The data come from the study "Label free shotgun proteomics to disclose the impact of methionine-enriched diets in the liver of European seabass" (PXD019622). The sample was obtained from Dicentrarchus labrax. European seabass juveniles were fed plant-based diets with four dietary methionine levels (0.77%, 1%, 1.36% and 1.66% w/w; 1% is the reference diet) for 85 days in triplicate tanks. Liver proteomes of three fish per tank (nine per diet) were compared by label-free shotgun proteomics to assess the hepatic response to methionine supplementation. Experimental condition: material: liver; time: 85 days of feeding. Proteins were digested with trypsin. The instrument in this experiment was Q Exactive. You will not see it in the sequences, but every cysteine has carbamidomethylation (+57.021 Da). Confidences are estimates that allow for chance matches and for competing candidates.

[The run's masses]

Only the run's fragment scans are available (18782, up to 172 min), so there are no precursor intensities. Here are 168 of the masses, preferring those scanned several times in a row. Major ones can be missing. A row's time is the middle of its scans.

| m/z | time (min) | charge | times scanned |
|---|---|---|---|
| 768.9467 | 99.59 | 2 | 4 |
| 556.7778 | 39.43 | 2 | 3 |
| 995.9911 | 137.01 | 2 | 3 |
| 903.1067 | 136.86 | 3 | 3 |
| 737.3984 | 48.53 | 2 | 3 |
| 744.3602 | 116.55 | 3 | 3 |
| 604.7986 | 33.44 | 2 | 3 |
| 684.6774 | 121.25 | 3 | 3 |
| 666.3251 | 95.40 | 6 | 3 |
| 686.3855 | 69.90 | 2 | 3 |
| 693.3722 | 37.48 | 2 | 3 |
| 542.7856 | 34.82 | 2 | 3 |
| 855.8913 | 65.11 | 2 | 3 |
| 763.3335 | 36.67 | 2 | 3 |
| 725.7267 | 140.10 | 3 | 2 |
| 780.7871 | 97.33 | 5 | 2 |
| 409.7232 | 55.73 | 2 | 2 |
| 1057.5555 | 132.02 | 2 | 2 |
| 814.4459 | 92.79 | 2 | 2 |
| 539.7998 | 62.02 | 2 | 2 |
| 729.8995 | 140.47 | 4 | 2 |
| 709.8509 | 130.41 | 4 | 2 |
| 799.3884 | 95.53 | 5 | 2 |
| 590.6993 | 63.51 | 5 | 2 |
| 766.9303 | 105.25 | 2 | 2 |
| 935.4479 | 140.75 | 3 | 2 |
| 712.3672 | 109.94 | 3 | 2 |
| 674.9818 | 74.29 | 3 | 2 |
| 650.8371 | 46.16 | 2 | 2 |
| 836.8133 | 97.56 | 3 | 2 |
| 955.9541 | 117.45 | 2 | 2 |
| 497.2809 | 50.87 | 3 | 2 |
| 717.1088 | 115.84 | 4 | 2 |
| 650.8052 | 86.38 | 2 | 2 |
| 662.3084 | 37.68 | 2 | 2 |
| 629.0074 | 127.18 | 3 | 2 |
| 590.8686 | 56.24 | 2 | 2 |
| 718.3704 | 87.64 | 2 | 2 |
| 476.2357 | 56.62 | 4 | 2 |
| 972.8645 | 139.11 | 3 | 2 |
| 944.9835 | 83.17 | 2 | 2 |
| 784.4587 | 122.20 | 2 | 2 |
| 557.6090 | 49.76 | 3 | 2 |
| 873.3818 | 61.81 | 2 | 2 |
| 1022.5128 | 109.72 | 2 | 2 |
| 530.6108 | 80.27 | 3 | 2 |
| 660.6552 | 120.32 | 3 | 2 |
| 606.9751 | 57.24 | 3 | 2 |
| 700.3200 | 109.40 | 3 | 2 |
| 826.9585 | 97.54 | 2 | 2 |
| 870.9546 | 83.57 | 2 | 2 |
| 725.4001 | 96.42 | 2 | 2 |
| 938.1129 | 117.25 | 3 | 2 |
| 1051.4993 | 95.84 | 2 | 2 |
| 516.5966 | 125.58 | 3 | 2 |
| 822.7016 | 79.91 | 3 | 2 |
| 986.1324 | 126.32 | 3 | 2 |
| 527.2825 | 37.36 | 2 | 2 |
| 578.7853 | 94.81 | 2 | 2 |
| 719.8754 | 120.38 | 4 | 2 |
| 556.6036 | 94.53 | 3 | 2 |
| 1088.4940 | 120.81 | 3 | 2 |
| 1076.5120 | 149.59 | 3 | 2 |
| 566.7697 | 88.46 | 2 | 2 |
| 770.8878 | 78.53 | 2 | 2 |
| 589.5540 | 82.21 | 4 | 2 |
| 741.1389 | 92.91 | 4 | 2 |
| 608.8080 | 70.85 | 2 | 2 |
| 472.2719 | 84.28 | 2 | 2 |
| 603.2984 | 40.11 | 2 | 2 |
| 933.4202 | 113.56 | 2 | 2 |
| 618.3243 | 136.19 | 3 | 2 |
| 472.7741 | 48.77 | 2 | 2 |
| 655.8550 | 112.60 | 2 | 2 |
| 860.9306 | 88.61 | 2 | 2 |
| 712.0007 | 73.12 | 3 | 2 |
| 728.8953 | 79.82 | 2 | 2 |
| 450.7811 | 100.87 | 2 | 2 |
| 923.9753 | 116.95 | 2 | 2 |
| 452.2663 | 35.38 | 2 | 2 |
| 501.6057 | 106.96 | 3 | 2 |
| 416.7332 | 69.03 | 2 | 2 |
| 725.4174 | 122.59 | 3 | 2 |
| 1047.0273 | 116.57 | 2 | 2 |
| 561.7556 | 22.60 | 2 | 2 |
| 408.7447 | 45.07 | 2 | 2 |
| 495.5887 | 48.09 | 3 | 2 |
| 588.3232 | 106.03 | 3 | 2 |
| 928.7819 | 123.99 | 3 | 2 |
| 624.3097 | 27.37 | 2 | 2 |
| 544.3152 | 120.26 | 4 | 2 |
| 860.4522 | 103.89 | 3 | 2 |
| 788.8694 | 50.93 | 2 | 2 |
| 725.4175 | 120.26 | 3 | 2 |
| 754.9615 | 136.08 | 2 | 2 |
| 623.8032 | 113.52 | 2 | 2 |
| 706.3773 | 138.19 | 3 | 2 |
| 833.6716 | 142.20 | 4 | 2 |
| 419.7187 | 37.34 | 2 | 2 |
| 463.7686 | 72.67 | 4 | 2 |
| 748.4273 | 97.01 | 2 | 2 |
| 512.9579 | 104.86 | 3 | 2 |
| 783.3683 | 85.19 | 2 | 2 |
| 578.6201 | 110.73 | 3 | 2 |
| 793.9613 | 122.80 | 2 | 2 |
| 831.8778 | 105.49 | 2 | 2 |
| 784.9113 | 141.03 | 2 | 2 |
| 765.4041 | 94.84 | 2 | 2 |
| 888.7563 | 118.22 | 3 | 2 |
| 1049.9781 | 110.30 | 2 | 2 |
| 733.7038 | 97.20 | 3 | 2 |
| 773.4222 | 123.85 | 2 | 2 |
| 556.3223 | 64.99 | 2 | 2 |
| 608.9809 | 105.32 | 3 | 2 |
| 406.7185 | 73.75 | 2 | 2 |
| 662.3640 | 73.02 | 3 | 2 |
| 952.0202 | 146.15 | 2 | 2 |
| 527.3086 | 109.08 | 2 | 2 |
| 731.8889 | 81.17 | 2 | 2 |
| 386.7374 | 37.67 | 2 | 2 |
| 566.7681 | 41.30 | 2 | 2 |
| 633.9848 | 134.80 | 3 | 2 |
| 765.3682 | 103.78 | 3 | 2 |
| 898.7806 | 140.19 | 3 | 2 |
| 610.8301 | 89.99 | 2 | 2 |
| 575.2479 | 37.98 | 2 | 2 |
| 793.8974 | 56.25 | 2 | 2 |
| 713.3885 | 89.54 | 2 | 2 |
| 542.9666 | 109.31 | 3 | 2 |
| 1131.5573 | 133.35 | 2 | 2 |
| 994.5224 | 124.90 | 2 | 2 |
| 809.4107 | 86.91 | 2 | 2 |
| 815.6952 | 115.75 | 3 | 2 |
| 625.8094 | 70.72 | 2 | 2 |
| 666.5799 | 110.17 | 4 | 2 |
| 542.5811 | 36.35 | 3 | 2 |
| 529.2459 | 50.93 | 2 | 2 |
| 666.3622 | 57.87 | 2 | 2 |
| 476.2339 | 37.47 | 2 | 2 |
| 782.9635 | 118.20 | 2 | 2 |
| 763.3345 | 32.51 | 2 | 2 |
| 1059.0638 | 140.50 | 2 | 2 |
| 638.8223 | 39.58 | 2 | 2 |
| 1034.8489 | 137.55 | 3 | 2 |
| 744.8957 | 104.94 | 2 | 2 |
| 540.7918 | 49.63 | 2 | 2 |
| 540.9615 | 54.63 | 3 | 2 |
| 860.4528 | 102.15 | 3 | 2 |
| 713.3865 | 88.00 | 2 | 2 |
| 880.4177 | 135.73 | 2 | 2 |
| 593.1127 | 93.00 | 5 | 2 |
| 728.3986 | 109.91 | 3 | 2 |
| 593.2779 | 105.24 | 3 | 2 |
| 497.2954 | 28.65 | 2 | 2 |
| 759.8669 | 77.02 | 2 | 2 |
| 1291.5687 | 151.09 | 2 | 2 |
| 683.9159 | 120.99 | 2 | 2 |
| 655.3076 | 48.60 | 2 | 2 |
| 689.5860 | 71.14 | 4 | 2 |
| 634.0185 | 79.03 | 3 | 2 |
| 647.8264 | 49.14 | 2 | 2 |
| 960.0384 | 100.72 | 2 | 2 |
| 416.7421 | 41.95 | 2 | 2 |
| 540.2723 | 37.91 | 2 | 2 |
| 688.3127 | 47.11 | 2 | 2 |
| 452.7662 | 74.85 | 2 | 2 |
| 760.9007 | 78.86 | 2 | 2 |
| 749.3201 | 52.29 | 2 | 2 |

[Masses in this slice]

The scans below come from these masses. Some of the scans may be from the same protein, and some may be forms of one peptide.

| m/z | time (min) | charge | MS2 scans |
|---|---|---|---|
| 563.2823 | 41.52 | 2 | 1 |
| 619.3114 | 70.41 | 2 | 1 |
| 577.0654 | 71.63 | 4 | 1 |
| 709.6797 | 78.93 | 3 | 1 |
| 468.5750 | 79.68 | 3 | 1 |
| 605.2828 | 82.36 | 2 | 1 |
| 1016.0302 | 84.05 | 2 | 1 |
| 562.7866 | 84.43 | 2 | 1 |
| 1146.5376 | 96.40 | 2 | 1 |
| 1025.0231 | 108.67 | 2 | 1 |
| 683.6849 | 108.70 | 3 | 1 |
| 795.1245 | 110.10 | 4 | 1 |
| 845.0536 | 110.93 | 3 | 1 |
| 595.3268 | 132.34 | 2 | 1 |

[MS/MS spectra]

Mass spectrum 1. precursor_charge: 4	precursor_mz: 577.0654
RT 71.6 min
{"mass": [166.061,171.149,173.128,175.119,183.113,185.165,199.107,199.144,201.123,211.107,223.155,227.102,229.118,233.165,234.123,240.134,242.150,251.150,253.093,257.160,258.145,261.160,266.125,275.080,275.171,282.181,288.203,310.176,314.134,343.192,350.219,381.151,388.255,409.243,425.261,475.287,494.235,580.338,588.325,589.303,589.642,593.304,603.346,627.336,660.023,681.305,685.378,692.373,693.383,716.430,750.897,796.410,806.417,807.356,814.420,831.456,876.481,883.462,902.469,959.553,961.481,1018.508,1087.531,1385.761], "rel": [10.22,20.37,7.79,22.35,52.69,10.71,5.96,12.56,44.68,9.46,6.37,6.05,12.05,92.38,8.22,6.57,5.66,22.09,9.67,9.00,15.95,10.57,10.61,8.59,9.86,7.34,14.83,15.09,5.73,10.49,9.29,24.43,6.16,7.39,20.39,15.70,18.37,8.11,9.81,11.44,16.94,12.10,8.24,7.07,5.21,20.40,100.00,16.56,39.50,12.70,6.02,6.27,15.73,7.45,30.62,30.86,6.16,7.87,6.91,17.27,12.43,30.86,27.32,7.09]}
Call: EVVVIHQDPESLKDIQSLQK
Probability: 0.99
Other contenders: none in contention
Source protein: a variant or close relative of Isoleucine--tRNA ligase, cytoplasmic (iars1, A0A8C4EMX1)
Peak labels: a2+ (201.12) | y12++ (693.38) | y7+ (831.46) | HQD internal (381.15) | IHQD internal (494.24) | y8+ (959.55) | y15+++ isotope (589.64) | y2-NH3+ (258.15) | y14-NH3++ (806.42) | y4+ (475.29) | b3-H2O+ (310.18) | y6+ (716.43) | b2+ (229.12) | y15+++ (589.30) | y2+ (275.17) | b2-H2O+ (211.11) | VIH internal (350.22) | y2-H2O+ (257.16) | y5+ (603.35) | y10++ (580.34) | y15++ (883.46) | b4-H2O+ (409.24) | y12+ (1385.76) | b8-H2O+ (902.47) | y3+ (388.26) | y13++ (750.90) | PES internal (314.13) | y17+++ (660.02)
Likely co-fragmented peptide: YIGGCCGFEPYHIR (3+), giving y1+ (175.12) | y2+ (288.20) | y3+ (425.26) | y4+ (588.33) | y5+ (685.38) | y6+ (814.42) | y7+ (961.48) | y8+ (1018.51)

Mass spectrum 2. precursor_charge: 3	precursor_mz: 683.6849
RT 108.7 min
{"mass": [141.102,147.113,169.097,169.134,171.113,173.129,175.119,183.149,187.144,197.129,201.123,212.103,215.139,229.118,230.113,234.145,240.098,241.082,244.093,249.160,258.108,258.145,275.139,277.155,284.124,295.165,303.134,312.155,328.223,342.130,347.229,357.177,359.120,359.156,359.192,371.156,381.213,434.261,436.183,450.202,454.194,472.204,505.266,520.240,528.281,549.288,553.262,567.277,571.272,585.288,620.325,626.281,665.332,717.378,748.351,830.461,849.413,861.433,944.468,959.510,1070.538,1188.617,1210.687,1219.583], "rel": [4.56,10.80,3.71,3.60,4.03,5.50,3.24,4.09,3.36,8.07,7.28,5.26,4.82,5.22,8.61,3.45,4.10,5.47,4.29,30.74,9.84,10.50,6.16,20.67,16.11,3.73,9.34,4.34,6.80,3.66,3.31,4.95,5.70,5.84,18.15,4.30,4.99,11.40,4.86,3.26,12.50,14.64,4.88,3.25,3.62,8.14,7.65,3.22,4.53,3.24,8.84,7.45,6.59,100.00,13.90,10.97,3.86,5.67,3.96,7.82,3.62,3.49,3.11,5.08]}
Call: LYLDQDLTQELPADSTVK
Probability: 0.99
Other contenders: none in contention
Source protein: Isoleucine--tRNA ligase, cytoplasmic (iars1, A0A8C4EMX1)
Peak labels: y7+ (717.38) | a2+ (249.16) | b2+ (277.16) | y7++ (359.19) | PAD internal (284.12) | LDQD internal (472.20) | b6+ (748.35) | y4+ (434.26) | y8+ (830.46) | y1+ (147.11) | QE internal (258.11) | y6+ (620.33) | TQ internal (230.11) | y5+ (549.29) | LT-H2O internal (197.13) | y9+ (959.51) | TV internal (201.12) | TQE internal (359.16) | DQD internal (359.12) | b7+ (861.43) | TV-CO internal (173.13) | TQ-H2O internal (212.10) | LD internal (229.12) | b10+ (1219.58) | LDQ internal (357.18) | b4+ (505.27) | LT internal (215.14) | PA-CO internal (141.10) | PADSTV internal (571.27) | PADS internal (371.16) | DQ internal (244.09) | QE-H2O internal (240.10) | b8-H2O+ (944.47) | PA internal (169.10) | y10-NH3+ (1070.54) | y11+ (1188.62) | LT-CO internal (187.14) | y3+ (347.23) | YLDQ internal (520.24)

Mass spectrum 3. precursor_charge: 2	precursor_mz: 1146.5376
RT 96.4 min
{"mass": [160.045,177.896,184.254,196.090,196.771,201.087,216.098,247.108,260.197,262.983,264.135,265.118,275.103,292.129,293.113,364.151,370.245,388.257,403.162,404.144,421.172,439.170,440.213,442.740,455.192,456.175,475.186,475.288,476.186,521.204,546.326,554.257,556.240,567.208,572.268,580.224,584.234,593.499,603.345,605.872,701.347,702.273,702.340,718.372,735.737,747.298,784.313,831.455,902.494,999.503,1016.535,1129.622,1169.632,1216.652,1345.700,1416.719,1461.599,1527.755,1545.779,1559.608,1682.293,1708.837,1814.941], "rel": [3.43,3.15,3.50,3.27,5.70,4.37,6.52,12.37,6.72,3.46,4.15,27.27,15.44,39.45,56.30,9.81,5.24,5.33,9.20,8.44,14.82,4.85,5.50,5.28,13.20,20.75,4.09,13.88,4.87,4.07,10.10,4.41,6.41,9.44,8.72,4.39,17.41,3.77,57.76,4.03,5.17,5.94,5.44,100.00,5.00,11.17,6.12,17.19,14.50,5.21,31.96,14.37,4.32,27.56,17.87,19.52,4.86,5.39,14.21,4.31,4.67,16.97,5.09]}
Call: no reliable match

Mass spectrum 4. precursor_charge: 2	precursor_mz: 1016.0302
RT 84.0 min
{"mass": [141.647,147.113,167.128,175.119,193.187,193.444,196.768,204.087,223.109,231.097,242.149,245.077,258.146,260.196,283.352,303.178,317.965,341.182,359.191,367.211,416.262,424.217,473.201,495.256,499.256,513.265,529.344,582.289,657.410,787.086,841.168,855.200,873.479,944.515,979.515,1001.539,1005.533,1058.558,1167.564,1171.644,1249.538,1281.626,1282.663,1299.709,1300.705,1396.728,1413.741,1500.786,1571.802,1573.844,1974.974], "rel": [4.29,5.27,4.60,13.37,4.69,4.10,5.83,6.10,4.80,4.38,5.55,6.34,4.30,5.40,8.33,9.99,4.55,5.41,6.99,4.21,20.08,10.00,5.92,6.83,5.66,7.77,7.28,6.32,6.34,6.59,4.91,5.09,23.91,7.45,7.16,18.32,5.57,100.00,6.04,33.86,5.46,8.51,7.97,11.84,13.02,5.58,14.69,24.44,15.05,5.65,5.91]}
Call: TSLGTASNQIGGASEQLLQR
Probability: 0.99
Other contenders: none in contention
Source protein: Perilipin (plin3, A0A8P4KHG9)
Peak labels: y10+ (1058.56) | y11+ (1171.64) | y14+ (1500.79) | y7+ (873.48) | y3+ (416.26) | y9+ (1001.54) | y15+ (1571.80) | y13+ (1413.74) | y1+ (175.12) | y12+ isotope (1300.71) | y12+ (1299.71) | y2+ (303.18) | y12-NH3+ (1282.66) | b6-H2O+ (513.27) | y8+ (944.52) | y4+ (529.34) | b4+ (359.19) | y5+ (657.41) | y13-NH3+ (1396.73) | QI internal (242.15) | b4-H2O+ (341.18) | SLG internal (258.15)

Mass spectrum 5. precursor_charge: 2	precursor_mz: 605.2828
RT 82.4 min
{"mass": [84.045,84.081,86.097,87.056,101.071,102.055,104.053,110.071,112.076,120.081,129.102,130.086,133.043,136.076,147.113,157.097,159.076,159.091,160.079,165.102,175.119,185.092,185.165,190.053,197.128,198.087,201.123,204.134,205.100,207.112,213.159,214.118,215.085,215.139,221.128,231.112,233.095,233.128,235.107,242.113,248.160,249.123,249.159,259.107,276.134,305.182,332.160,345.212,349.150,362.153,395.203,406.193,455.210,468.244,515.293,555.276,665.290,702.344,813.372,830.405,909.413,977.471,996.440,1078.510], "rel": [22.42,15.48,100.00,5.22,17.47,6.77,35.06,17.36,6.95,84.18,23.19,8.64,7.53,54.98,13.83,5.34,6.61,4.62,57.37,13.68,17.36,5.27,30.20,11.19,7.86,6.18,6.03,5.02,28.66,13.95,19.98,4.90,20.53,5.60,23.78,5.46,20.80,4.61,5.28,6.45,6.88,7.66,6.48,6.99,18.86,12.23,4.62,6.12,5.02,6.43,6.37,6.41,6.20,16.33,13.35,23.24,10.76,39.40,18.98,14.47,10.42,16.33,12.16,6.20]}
Call: MTFQFSYGTK
Probability: 0.99
Other contenders: none in contention
Source protein: POTRA domain-containing protein (A0A8C4DSE8)
Peak labels: imm F (120.08) | imm Y (136.08) | y6+ (702.34) | imm M (104.05) | a2+ (205.10) | TF-CO internal (221.13) | y5+ (555.28) | y1-H2O+ (129.10) | imm Q-NH3 (84.05) | b2+ (233.10) | b2-H2O+ (215.09) | y7-NH3+ (813.37) | FQ internal (276.13) | imm Q (101.07) | y4+ (468.24) | y8+ (977.47) | imm K-NH3 (84.08) | y7+ (830.41) | FS-CO internal (207.11) | y1+ (147.11) | y3+ (305.18) | y1-NH3+ (130.09) | TF internal (249.12) | y2+ (248.16) | GT internal (159.08) | b3-H2O+ (362.15) | y9+ (1078.51) | TF-H2O internal (231.11) | FS internal (235.11)

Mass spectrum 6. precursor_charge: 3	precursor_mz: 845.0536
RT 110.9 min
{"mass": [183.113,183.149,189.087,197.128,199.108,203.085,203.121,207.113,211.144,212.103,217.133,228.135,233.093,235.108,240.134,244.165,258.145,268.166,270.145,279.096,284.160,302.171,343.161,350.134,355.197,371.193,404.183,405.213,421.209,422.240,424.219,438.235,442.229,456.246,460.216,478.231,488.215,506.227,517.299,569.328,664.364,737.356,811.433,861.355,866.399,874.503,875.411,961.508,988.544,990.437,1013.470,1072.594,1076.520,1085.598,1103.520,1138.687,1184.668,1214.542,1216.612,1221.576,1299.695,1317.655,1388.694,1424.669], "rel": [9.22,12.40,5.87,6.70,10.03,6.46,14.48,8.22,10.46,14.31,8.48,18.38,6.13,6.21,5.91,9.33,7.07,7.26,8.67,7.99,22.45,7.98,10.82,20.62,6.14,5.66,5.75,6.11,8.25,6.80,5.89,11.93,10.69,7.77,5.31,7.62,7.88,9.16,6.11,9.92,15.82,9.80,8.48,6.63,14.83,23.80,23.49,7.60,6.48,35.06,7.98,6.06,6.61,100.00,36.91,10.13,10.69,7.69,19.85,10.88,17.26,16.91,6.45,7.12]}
Call: VMPFSTACNTPLSNFEANQNYK
Probability: 0.90
Other contenders: none in contention
Source protein: Isoleucine--tRNA ligase, cytoplasmic (iars1, A0A8C4EMX1)
Peak labels: y7+ (866.40) | a2+ (203.12) | y6+ (737.36) | y8+ (1013.47) | y10+ (1214.54) | y12+ (1424.67) | y3+ (424.22)
Likely co-fragmented peptide: GVAYDVPNPIFLEQK (2+), giving b3+ (228.14) | b5+ (506.23) | y4+ (517.30) | y5+ (664.36) | y7+ (874.50) | y8+ (988.54) | y9+ (1085.60) | y10+ (1184.67) | y11+ (1299.70)

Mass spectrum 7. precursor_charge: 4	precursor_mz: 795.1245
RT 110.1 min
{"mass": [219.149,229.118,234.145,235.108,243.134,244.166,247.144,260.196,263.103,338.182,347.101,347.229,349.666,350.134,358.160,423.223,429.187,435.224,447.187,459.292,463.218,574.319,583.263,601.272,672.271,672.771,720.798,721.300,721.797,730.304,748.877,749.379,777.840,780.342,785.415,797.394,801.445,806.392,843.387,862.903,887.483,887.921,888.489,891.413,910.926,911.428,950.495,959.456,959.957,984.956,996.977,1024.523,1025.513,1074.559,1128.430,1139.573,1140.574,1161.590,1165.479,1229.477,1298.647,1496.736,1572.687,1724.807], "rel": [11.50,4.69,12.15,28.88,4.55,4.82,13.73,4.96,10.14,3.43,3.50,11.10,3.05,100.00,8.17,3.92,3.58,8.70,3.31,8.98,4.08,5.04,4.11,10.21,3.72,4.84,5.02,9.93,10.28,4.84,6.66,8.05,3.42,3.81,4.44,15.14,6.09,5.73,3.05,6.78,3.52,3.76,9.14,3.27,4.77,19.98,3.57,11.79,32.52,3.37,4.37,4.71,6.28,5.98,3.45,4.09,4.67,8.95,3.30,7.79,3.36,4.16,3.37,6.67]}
Call: YQHTAPVLDCAFYDPTHSWSGGLDAQLK
Probability: 0.99
Other contenders: none in contention
Source protein: Mitotic checkpoint protein BUB3 (bub3, A0A8C4DV72)
Peak labels: b7+ (797.39) | b5+ (601.27) | y4+ (459.29) | y11+ (1161.59) | y14++ isotope (749.38) | y14++ (748.88) | b9+ (1025.51) | y8+ (801.45) | y10+ (1074.56) | y15++ (806.39) | y5+ (574.32) | y2+ (260.20) | y18++ (996.98) | y14+ (1496.74) | b5-H2O+ (583.26) | y16++ (887.92) | b3+ (429.19) | DCA internal (347.10) | y12+ (1298.65) | b6++ (349.67)

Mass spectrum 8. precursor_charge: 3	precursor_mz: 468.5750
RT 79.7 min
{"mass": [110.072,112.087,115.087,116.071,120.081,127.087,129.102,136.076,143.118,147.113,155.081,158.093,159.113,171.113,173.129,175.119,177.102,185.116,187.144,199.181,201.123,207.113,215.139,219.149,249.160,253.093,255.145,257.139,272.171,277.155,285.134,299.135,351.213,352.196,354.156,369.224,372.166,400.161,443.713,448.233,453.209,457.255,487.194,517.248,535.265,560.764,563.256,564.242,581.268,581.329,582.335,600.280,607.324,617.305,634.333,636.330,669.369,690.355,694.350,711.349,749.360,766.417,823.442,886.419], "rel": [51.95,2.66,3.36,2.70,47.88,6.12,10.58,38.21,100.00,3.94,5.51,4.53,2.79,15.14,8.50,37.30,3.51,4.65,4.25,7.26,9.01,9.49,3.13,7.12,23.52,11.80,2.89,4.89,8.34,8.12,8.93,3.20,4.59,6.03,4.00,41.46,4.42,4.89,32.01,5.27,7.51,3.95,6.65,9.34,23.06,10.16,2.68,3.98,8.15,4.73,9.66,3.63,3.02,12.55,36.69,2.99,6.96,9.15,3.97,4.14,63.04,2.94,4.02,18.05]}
Call: GLLSFHDVSCIR
Probability: 0.99
Other contenders: none in contention
Source protein: Metalloendopeptidase (A0A8C4I9E4)
Peak labels: a2+ (143.12) | y6+ (749.36) | imm H (110.07) | imm F (120.08) | y1+ (175.12) | y5+ (634.33) | y7++ (443.71) | y4+ (535.27) | y7+ (886.42) | b2+ (171.11) | y10++ (617.31) | HD internal (253.09) | y9++ (560.76) | y8++ (517.25) | LS internal (201.12) | FH internal (285.13) | LS-CO internal (173.13) | SFHD internal (487.19) | y3+ (448.23) | FHD internal (400.16) | FH-CO internal (257.14) | y1-NH3+ (158.09) | SFH internal (372.17) | SFH-H2O internal (354.16) | imm R-NH3 (112.09)
Likely co-fragmented peptide: YLFGPGPSNVPPR (3+), giving y2+ (272.17) | b2+ (277.16) | y3+ (369.22) | y5+ (582.34) | y6+ (669.37) | y7+ (766.42) | y8+ (823.44)

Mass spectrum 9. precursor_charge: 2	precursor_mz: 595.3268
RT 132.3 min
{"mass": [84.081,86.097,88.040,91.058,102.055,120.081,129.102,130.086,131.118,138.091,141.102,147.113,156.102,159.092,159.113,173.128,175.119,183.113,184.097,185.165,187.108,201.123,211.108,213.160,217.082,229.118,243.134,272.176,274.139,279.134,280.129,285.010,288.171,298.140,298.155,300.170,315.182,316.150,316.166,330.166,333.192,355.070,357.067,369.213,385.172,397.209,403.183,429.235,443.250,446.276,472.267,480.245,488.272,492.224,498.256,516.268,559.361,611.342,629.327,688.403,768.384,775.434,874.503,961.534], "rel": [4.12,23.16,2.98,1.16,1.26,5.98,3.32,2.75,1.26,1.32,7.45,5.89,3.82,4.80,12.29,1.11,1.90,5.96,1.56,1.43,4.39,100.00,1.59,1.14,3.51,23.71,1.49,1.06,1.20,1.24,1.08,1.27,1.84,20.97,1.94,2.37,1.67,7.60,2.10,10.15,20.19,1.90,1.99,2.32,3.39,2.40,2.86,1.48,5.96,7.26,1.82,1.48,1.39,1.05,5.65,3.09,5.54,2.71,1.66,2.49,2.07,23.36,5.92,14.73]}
Call: DLSVSELLWK
Probability: 0.99
Other contenders: none in contention
Source protein: Metalloendopeptidase (A0A8C4I9E4)
Peak labels: a2+ (201.12) | b2+ (229.12) | y6+ (775.43) | imm L/I (86.10) | b3-H2O+ (298.14) | y2+ (333.19) | y8+ (961.53) | SV-CO internal (159.11) | SEL internal (330.17) | b3+ (316.15) | y3+ (446.28) | SELL internal (443.25) | y7+ (874.50) | y1+ (147.11) | y4+ (559.36) | imm W (159.09) | SV internal (187.11) | imm K-NH3 (84.08) | SE internal (217.08) | y1-H2O+ (129.10) | a1+ (88.04) | SVSE internal (403.18) | y1-NH3+ (130.09) | y5+ (688.40) | b4-H2O+ (397.21) | LW internal (300.17) | y2-NH3+ (316.17) | y8-H2O++ (472.27) | y2-H2O+ (315.18) | b2-H2O+ (211.11) | EL internal (243.13) | VSEL internal (429.24) | imm E (102.06) | SVS internal (274.14) | LW-CO internal (272.18)

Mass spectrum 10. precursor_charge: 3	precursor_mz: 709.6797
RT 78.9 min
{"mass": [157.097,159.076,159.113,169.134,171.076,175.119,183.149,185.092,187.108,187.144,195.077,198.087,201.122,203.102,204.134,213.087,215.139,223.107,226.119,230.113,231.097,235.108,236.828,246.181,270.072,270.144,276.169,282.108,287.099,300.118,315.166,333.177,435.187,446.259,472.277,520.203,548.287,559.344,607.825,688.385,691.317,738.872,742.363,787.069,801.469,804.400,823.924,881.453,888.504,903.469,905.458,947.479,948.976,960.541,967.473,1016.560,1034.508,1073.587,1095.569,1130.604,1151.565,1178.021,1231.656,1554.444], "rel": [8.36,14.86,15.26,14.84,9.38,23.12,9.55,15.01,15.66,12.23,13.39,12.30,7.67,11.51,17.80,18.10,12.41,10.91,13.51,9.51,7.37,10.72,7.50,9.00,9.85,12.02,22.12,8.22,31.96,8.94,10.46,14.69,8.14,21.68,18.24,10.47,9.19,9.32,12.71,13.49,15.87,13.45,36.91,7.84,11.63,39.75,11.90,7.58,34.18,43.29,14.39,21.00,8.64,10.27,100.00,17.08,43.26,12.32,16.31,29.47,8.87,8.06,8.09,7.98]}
Call: ETSYGLSFFKPQPGHFER
Probability: 0.99
Other contenders: none in contention
Source protein: POTRA domain-containing protein (A0A8C4DSE8)
Peak labels: y8+ (967.47) | y6+ (742.36) | y1+ (175.12) | b2-H2O+ (213.09) | y9+ (1095.57) | y15++ (905.46) | y3++ (226.12) | y12++ (738.87) | y14++ (823.92) | a2+ (203.10) | b5-H2O+ (520.20) | y9++ (548.29) | b3-H2O+ (300.12) | y16++ (948.98) | b2+ (231.10)

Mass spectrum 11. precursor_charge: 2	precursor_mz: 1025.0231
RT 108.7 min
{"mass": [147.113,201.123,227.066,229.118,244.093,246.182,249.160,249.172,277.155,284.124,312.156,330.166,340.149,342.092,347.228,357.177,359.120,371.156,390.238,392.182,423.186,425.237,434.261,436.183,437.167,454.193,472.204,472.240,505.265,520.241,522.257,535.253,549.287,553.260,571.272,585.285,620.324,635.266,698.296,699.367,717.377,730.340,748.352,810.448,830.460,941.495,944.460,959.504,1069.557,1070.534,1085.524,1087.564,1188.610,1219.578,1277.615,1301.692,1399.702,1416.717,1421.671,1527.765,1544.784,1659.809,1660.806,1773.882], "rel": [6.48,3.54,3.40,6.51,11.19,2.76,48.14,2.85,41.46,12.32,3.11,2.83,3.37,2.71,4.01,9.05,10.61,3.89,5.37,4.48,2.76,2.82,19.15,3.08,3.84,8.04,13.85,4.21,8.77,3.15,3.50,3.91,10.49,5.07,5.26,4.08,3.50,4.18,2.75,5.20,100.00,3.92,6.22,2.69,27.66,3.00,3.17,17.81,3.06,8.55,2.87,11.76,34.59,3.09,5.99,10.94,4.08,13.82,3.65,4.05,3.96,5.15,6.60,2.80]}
The same neutral mass as scan 2, at another charge and at about the same time. Recurring here: that scan's y3+, y4+, y5+, y6+, y7+, y8+, y9+ and y11+.
Call: LYLDQDLTQELPADSTVK
Probability: 0.99
Other contenders: none in contention
Source protein: Isoleucine--tRNA ligase, cytoplasmic (iars1, A0A8C4EMX1)
Peak labels: y7+ (717.38) | a2+ (249.16) | b2+ (277.16) | y11+ (1188.61) | y8+ (830.46) | y4+ (434.26) | y9+ (959.50) | LDQD internal (472.20) | y13+ (1416.72) | PAD internal (284.12) | y10+ (1087.56) | DQ internal (244.09) | y12+ (1301.69) | DQD internal (359.12) | y5+ (549.29) | LDQ internal (357.18) | b4+ (505.27) | y10-NH3+ (1070.53) | y15+ isotope (1660.81) | LD internal (229.12) | y1+ (147.11) | b6+ (748.35) | b3+ (390.24) | PADSTV internal (571.27) | y7-H2O+ (699.37) | y15+ (1659.81) | YLD internal (392.18) | LTQE internal (472.24) | y13-NH3+ (1399.70) | y14-NH3+ (1527.77) | y3+ (347.23) | y14+ (1544.78) | b6-H2O+ (730.34) | PADS internal (371.16) | TV internal (201.12) | y6+ (620.32) | YLDQ internal (520.24) | DLT-H2O internal (312.16) | b10+ (1219.58) | y10-H2O+ (1069.56) | y9-H2O+ (941.50) | DLT internal (330.17) | y2+ (246.18)

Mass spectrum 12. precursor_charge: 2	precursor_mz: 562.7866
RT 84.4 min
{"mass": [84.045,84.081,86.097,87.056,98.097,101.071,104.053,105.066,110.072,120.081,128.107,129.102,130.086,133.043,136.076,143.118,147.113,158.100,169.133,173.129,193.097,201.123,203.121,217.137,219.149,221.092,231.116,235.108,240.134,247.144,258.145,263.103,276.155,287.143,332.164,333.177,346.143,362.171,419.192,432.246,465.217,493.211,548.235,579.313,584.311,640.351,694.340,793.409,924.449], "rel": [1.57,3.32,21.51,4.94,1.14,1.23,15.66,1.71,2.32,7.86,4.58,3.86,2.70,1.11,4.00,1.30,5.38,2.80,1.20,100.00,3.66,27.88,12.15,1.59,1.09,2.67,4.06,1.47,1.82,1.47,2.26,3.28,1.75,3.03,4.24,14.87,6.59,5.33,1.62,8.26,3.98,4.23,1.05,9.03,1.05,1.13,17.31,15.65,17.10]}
Call: SIMVDFVGEK
Probability: 0.99
Other contenders: none in contention
Source protein: Nucleolin (ncl, A0A8P4GGM6)
Peak labels: a2+ (173.13) | b2+ (201.12) | imm L/I (86.10) | y6+ (694.34) | y8+ (924.45) | imm M (104.05) | y7+ (793.41) | y3+ (333.18) | MV-CO internal (203.12) | y5+ (579.31) | y4+ (432.25) | imm F (120.08) | MVD internal (346.14) | y1+ (147.11) | VDF internal (362.17) | b3+ (332.16) | MVDF internal (493.21) | MV internal (231.12) | y1-H2O+ (129.10) | imm K-NH3 (84.08) | DF internal (263.10) | y1-NH3+ (130.09) | y2-H2O+ (258.15) | y2+ (276.16) | DFVG internal (419.19) | imm E-H2O (84.05) | DF-CO internal (235.11) | FV internal (247.14) | FV-CO internal (219.15)

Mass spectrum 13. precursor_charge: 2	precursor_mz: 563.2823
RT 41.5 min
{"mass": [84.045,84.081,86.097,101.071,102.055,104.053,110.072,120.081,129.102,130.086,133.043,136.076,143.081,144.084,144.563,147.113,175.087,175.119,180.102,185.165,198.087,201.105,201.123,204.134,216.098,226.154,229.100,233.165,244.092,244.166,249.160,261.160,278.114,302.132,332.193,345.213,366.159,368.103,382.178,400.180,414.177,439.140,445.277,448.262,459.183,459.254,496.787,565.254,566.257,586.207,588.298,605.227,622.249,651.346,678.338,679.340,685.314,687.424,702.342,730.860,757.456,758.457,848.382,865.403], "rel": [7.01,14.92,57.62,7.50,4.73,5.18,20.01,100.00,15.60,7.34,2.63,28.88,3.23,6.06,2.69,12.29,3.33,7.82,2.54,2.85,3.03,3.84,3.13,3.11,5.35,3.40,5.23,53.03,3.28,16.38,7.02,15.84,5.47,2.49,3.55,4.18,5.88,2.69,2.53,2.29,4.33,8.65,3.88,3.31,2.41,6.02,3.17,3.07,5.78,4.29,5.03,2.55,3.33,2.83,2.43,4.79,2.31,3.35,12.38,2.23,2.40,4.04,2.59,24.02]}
Call: FLYNENTPK
Probability: 0.99
Other contenders: none in contention
Source protein: Isoleucine--tRNA ligase, cytoplasmic (iars1, A0A8C4EMX1)
Peak labels: imm F (120.08) | imm L/I (86.10) | a2+ (233.17) | imm Y (136.08) | y7+ (865.40) | y2+ (244.17) | b2+ (261.16) | y1-H2O+ (129.10) | imm K-NH3 (84.08) | y6+ (702.34) | y1+ (147.11) | y1-NH3+ (130.09) | imm E-H2O (84.05) | y4+ (459.25) | YN internal (278.11) | NT internal (216.10) | y5+ (588.30) | imm E (102.06) | y3+ (345.21) | y2-H2O+ (226.15) | NE internal (244.09) | NT-H2O internal (198.09) | y7-NH3+ (848.38) | NENT internal (459.18) | y6-NH3+ (685.31)

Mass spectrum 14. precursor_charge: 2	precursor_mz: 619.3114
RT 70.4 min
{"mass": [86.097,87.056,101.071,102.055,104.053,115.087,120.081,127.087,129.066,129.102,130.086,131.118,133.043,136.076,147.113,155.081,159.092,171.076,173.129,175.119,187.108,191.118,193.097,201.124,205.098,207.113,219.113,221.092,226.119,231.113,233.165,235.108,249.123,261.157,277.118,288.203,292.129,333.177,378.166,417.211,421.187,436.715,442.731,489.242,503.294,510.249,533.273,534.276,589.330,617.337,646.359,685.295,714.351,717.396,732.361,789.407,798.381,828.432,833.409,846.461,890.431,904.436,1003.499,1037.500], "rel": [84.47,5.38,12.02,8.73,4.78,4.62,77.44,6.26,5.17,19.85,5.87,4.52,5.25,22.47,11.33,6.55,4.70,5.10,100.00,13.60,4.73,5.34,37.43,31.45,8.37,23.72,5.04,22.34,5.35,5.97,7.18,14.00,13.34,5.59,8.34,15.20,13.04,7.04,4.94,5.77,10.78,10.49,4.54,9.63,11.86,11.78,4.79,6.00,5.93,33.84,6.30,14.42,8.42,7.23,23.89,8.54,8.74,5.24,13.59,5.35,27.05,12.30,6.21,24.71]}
Call: SIFGTN[Deamidated]NSQLR
Probability: 0.95
Other contenders: none in contention
Source protein: Isoleucine--tRNA ligase, cytoplasmic (iars1, A0A8C4EMX1)
Peak labels: a2+ (173.13) | imm L/I (86.10) | imm F (120.08) | y5+ (617.34) | b2+ (201.12) | y8+ (890.43) | y9+ (1037.50) | y6+ (732.36) | y2+ (288.20) | y1+ (175.12) | y7+ (833.41) | imm Q (101.07) | y4+ (503.29) | y9-H2O++ (510.25) | y8-H2O++ (436.72) | y6-H2O+ (714.35) | FG internal (205.10) | y7++ (417.21) | imm N (87.06)

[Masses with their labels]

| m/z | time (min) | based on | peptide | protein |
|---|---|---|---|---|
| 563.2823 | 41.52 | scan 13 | FLYNENTPK | iars1 |
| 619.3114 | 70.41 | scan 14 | SIFGTN[Deamidated]NSQLR | iars1 |
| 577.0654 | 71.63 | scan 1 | EVVVIHQDPESLKDIQSLQK | a variant or close relative of iars1 |
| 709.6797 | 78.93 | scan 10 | ETSYGLSFFKPQPGHFER | POTRA domain-containing protein (A0A8C4DSE8) |
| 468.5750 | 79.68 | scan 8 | GLLSFHDVSCIR | Metalloendopeptidase (A0A8C4I9E4) |
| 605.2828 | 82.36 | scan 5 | MTFQFSYGTK | POTRA domain-containing protein (A0A8C4DSE8) |
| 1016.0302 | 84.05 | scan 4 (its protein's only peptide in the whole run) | TSLGTASNQIGGASEQLLQR | plin3 (rests on one peptide) |
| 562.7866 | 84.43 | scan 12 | SIMVDFVGEK | ncl |
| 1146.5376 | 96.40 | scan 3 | unknown | - |
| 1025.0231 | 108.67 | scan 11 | LYLDQDLTQELPADSTVK | iars1 |
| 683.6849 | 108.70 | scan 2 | LYLDQDLTQELPADSTVK | iars1 |
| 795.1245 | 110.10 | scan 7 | YQHTAPVLDCAFYDPTHSWSGGLDAQLK | bub3 |
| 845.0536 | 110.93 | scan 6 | VMPFSTACNTPLSNFEANQNYK | iars1 |
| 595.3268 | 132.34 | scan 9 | DLSVSELLWK | Metalloendopeptidase (A0A8C4I9E4) |

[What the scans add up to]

- Scans 1, 2, 6, 11, 13 and 14: 5 peptides of Isoleucine--tRNA ligase, cytoplasmic (iars1, A0A8C4EMX1) or of its close relatives.
- Scans 5 and 10: 2 peptides of POTRA domain-containing protein (A0A8C4DSE8). These scans cover residues 159-186 of its 469 residues.
- Scans 8 and 9: 2 peptides of Metalloendopeptidase (A0A8C4I9E4). These scans cover residues 31-40 and 107-118 of its 264 residues.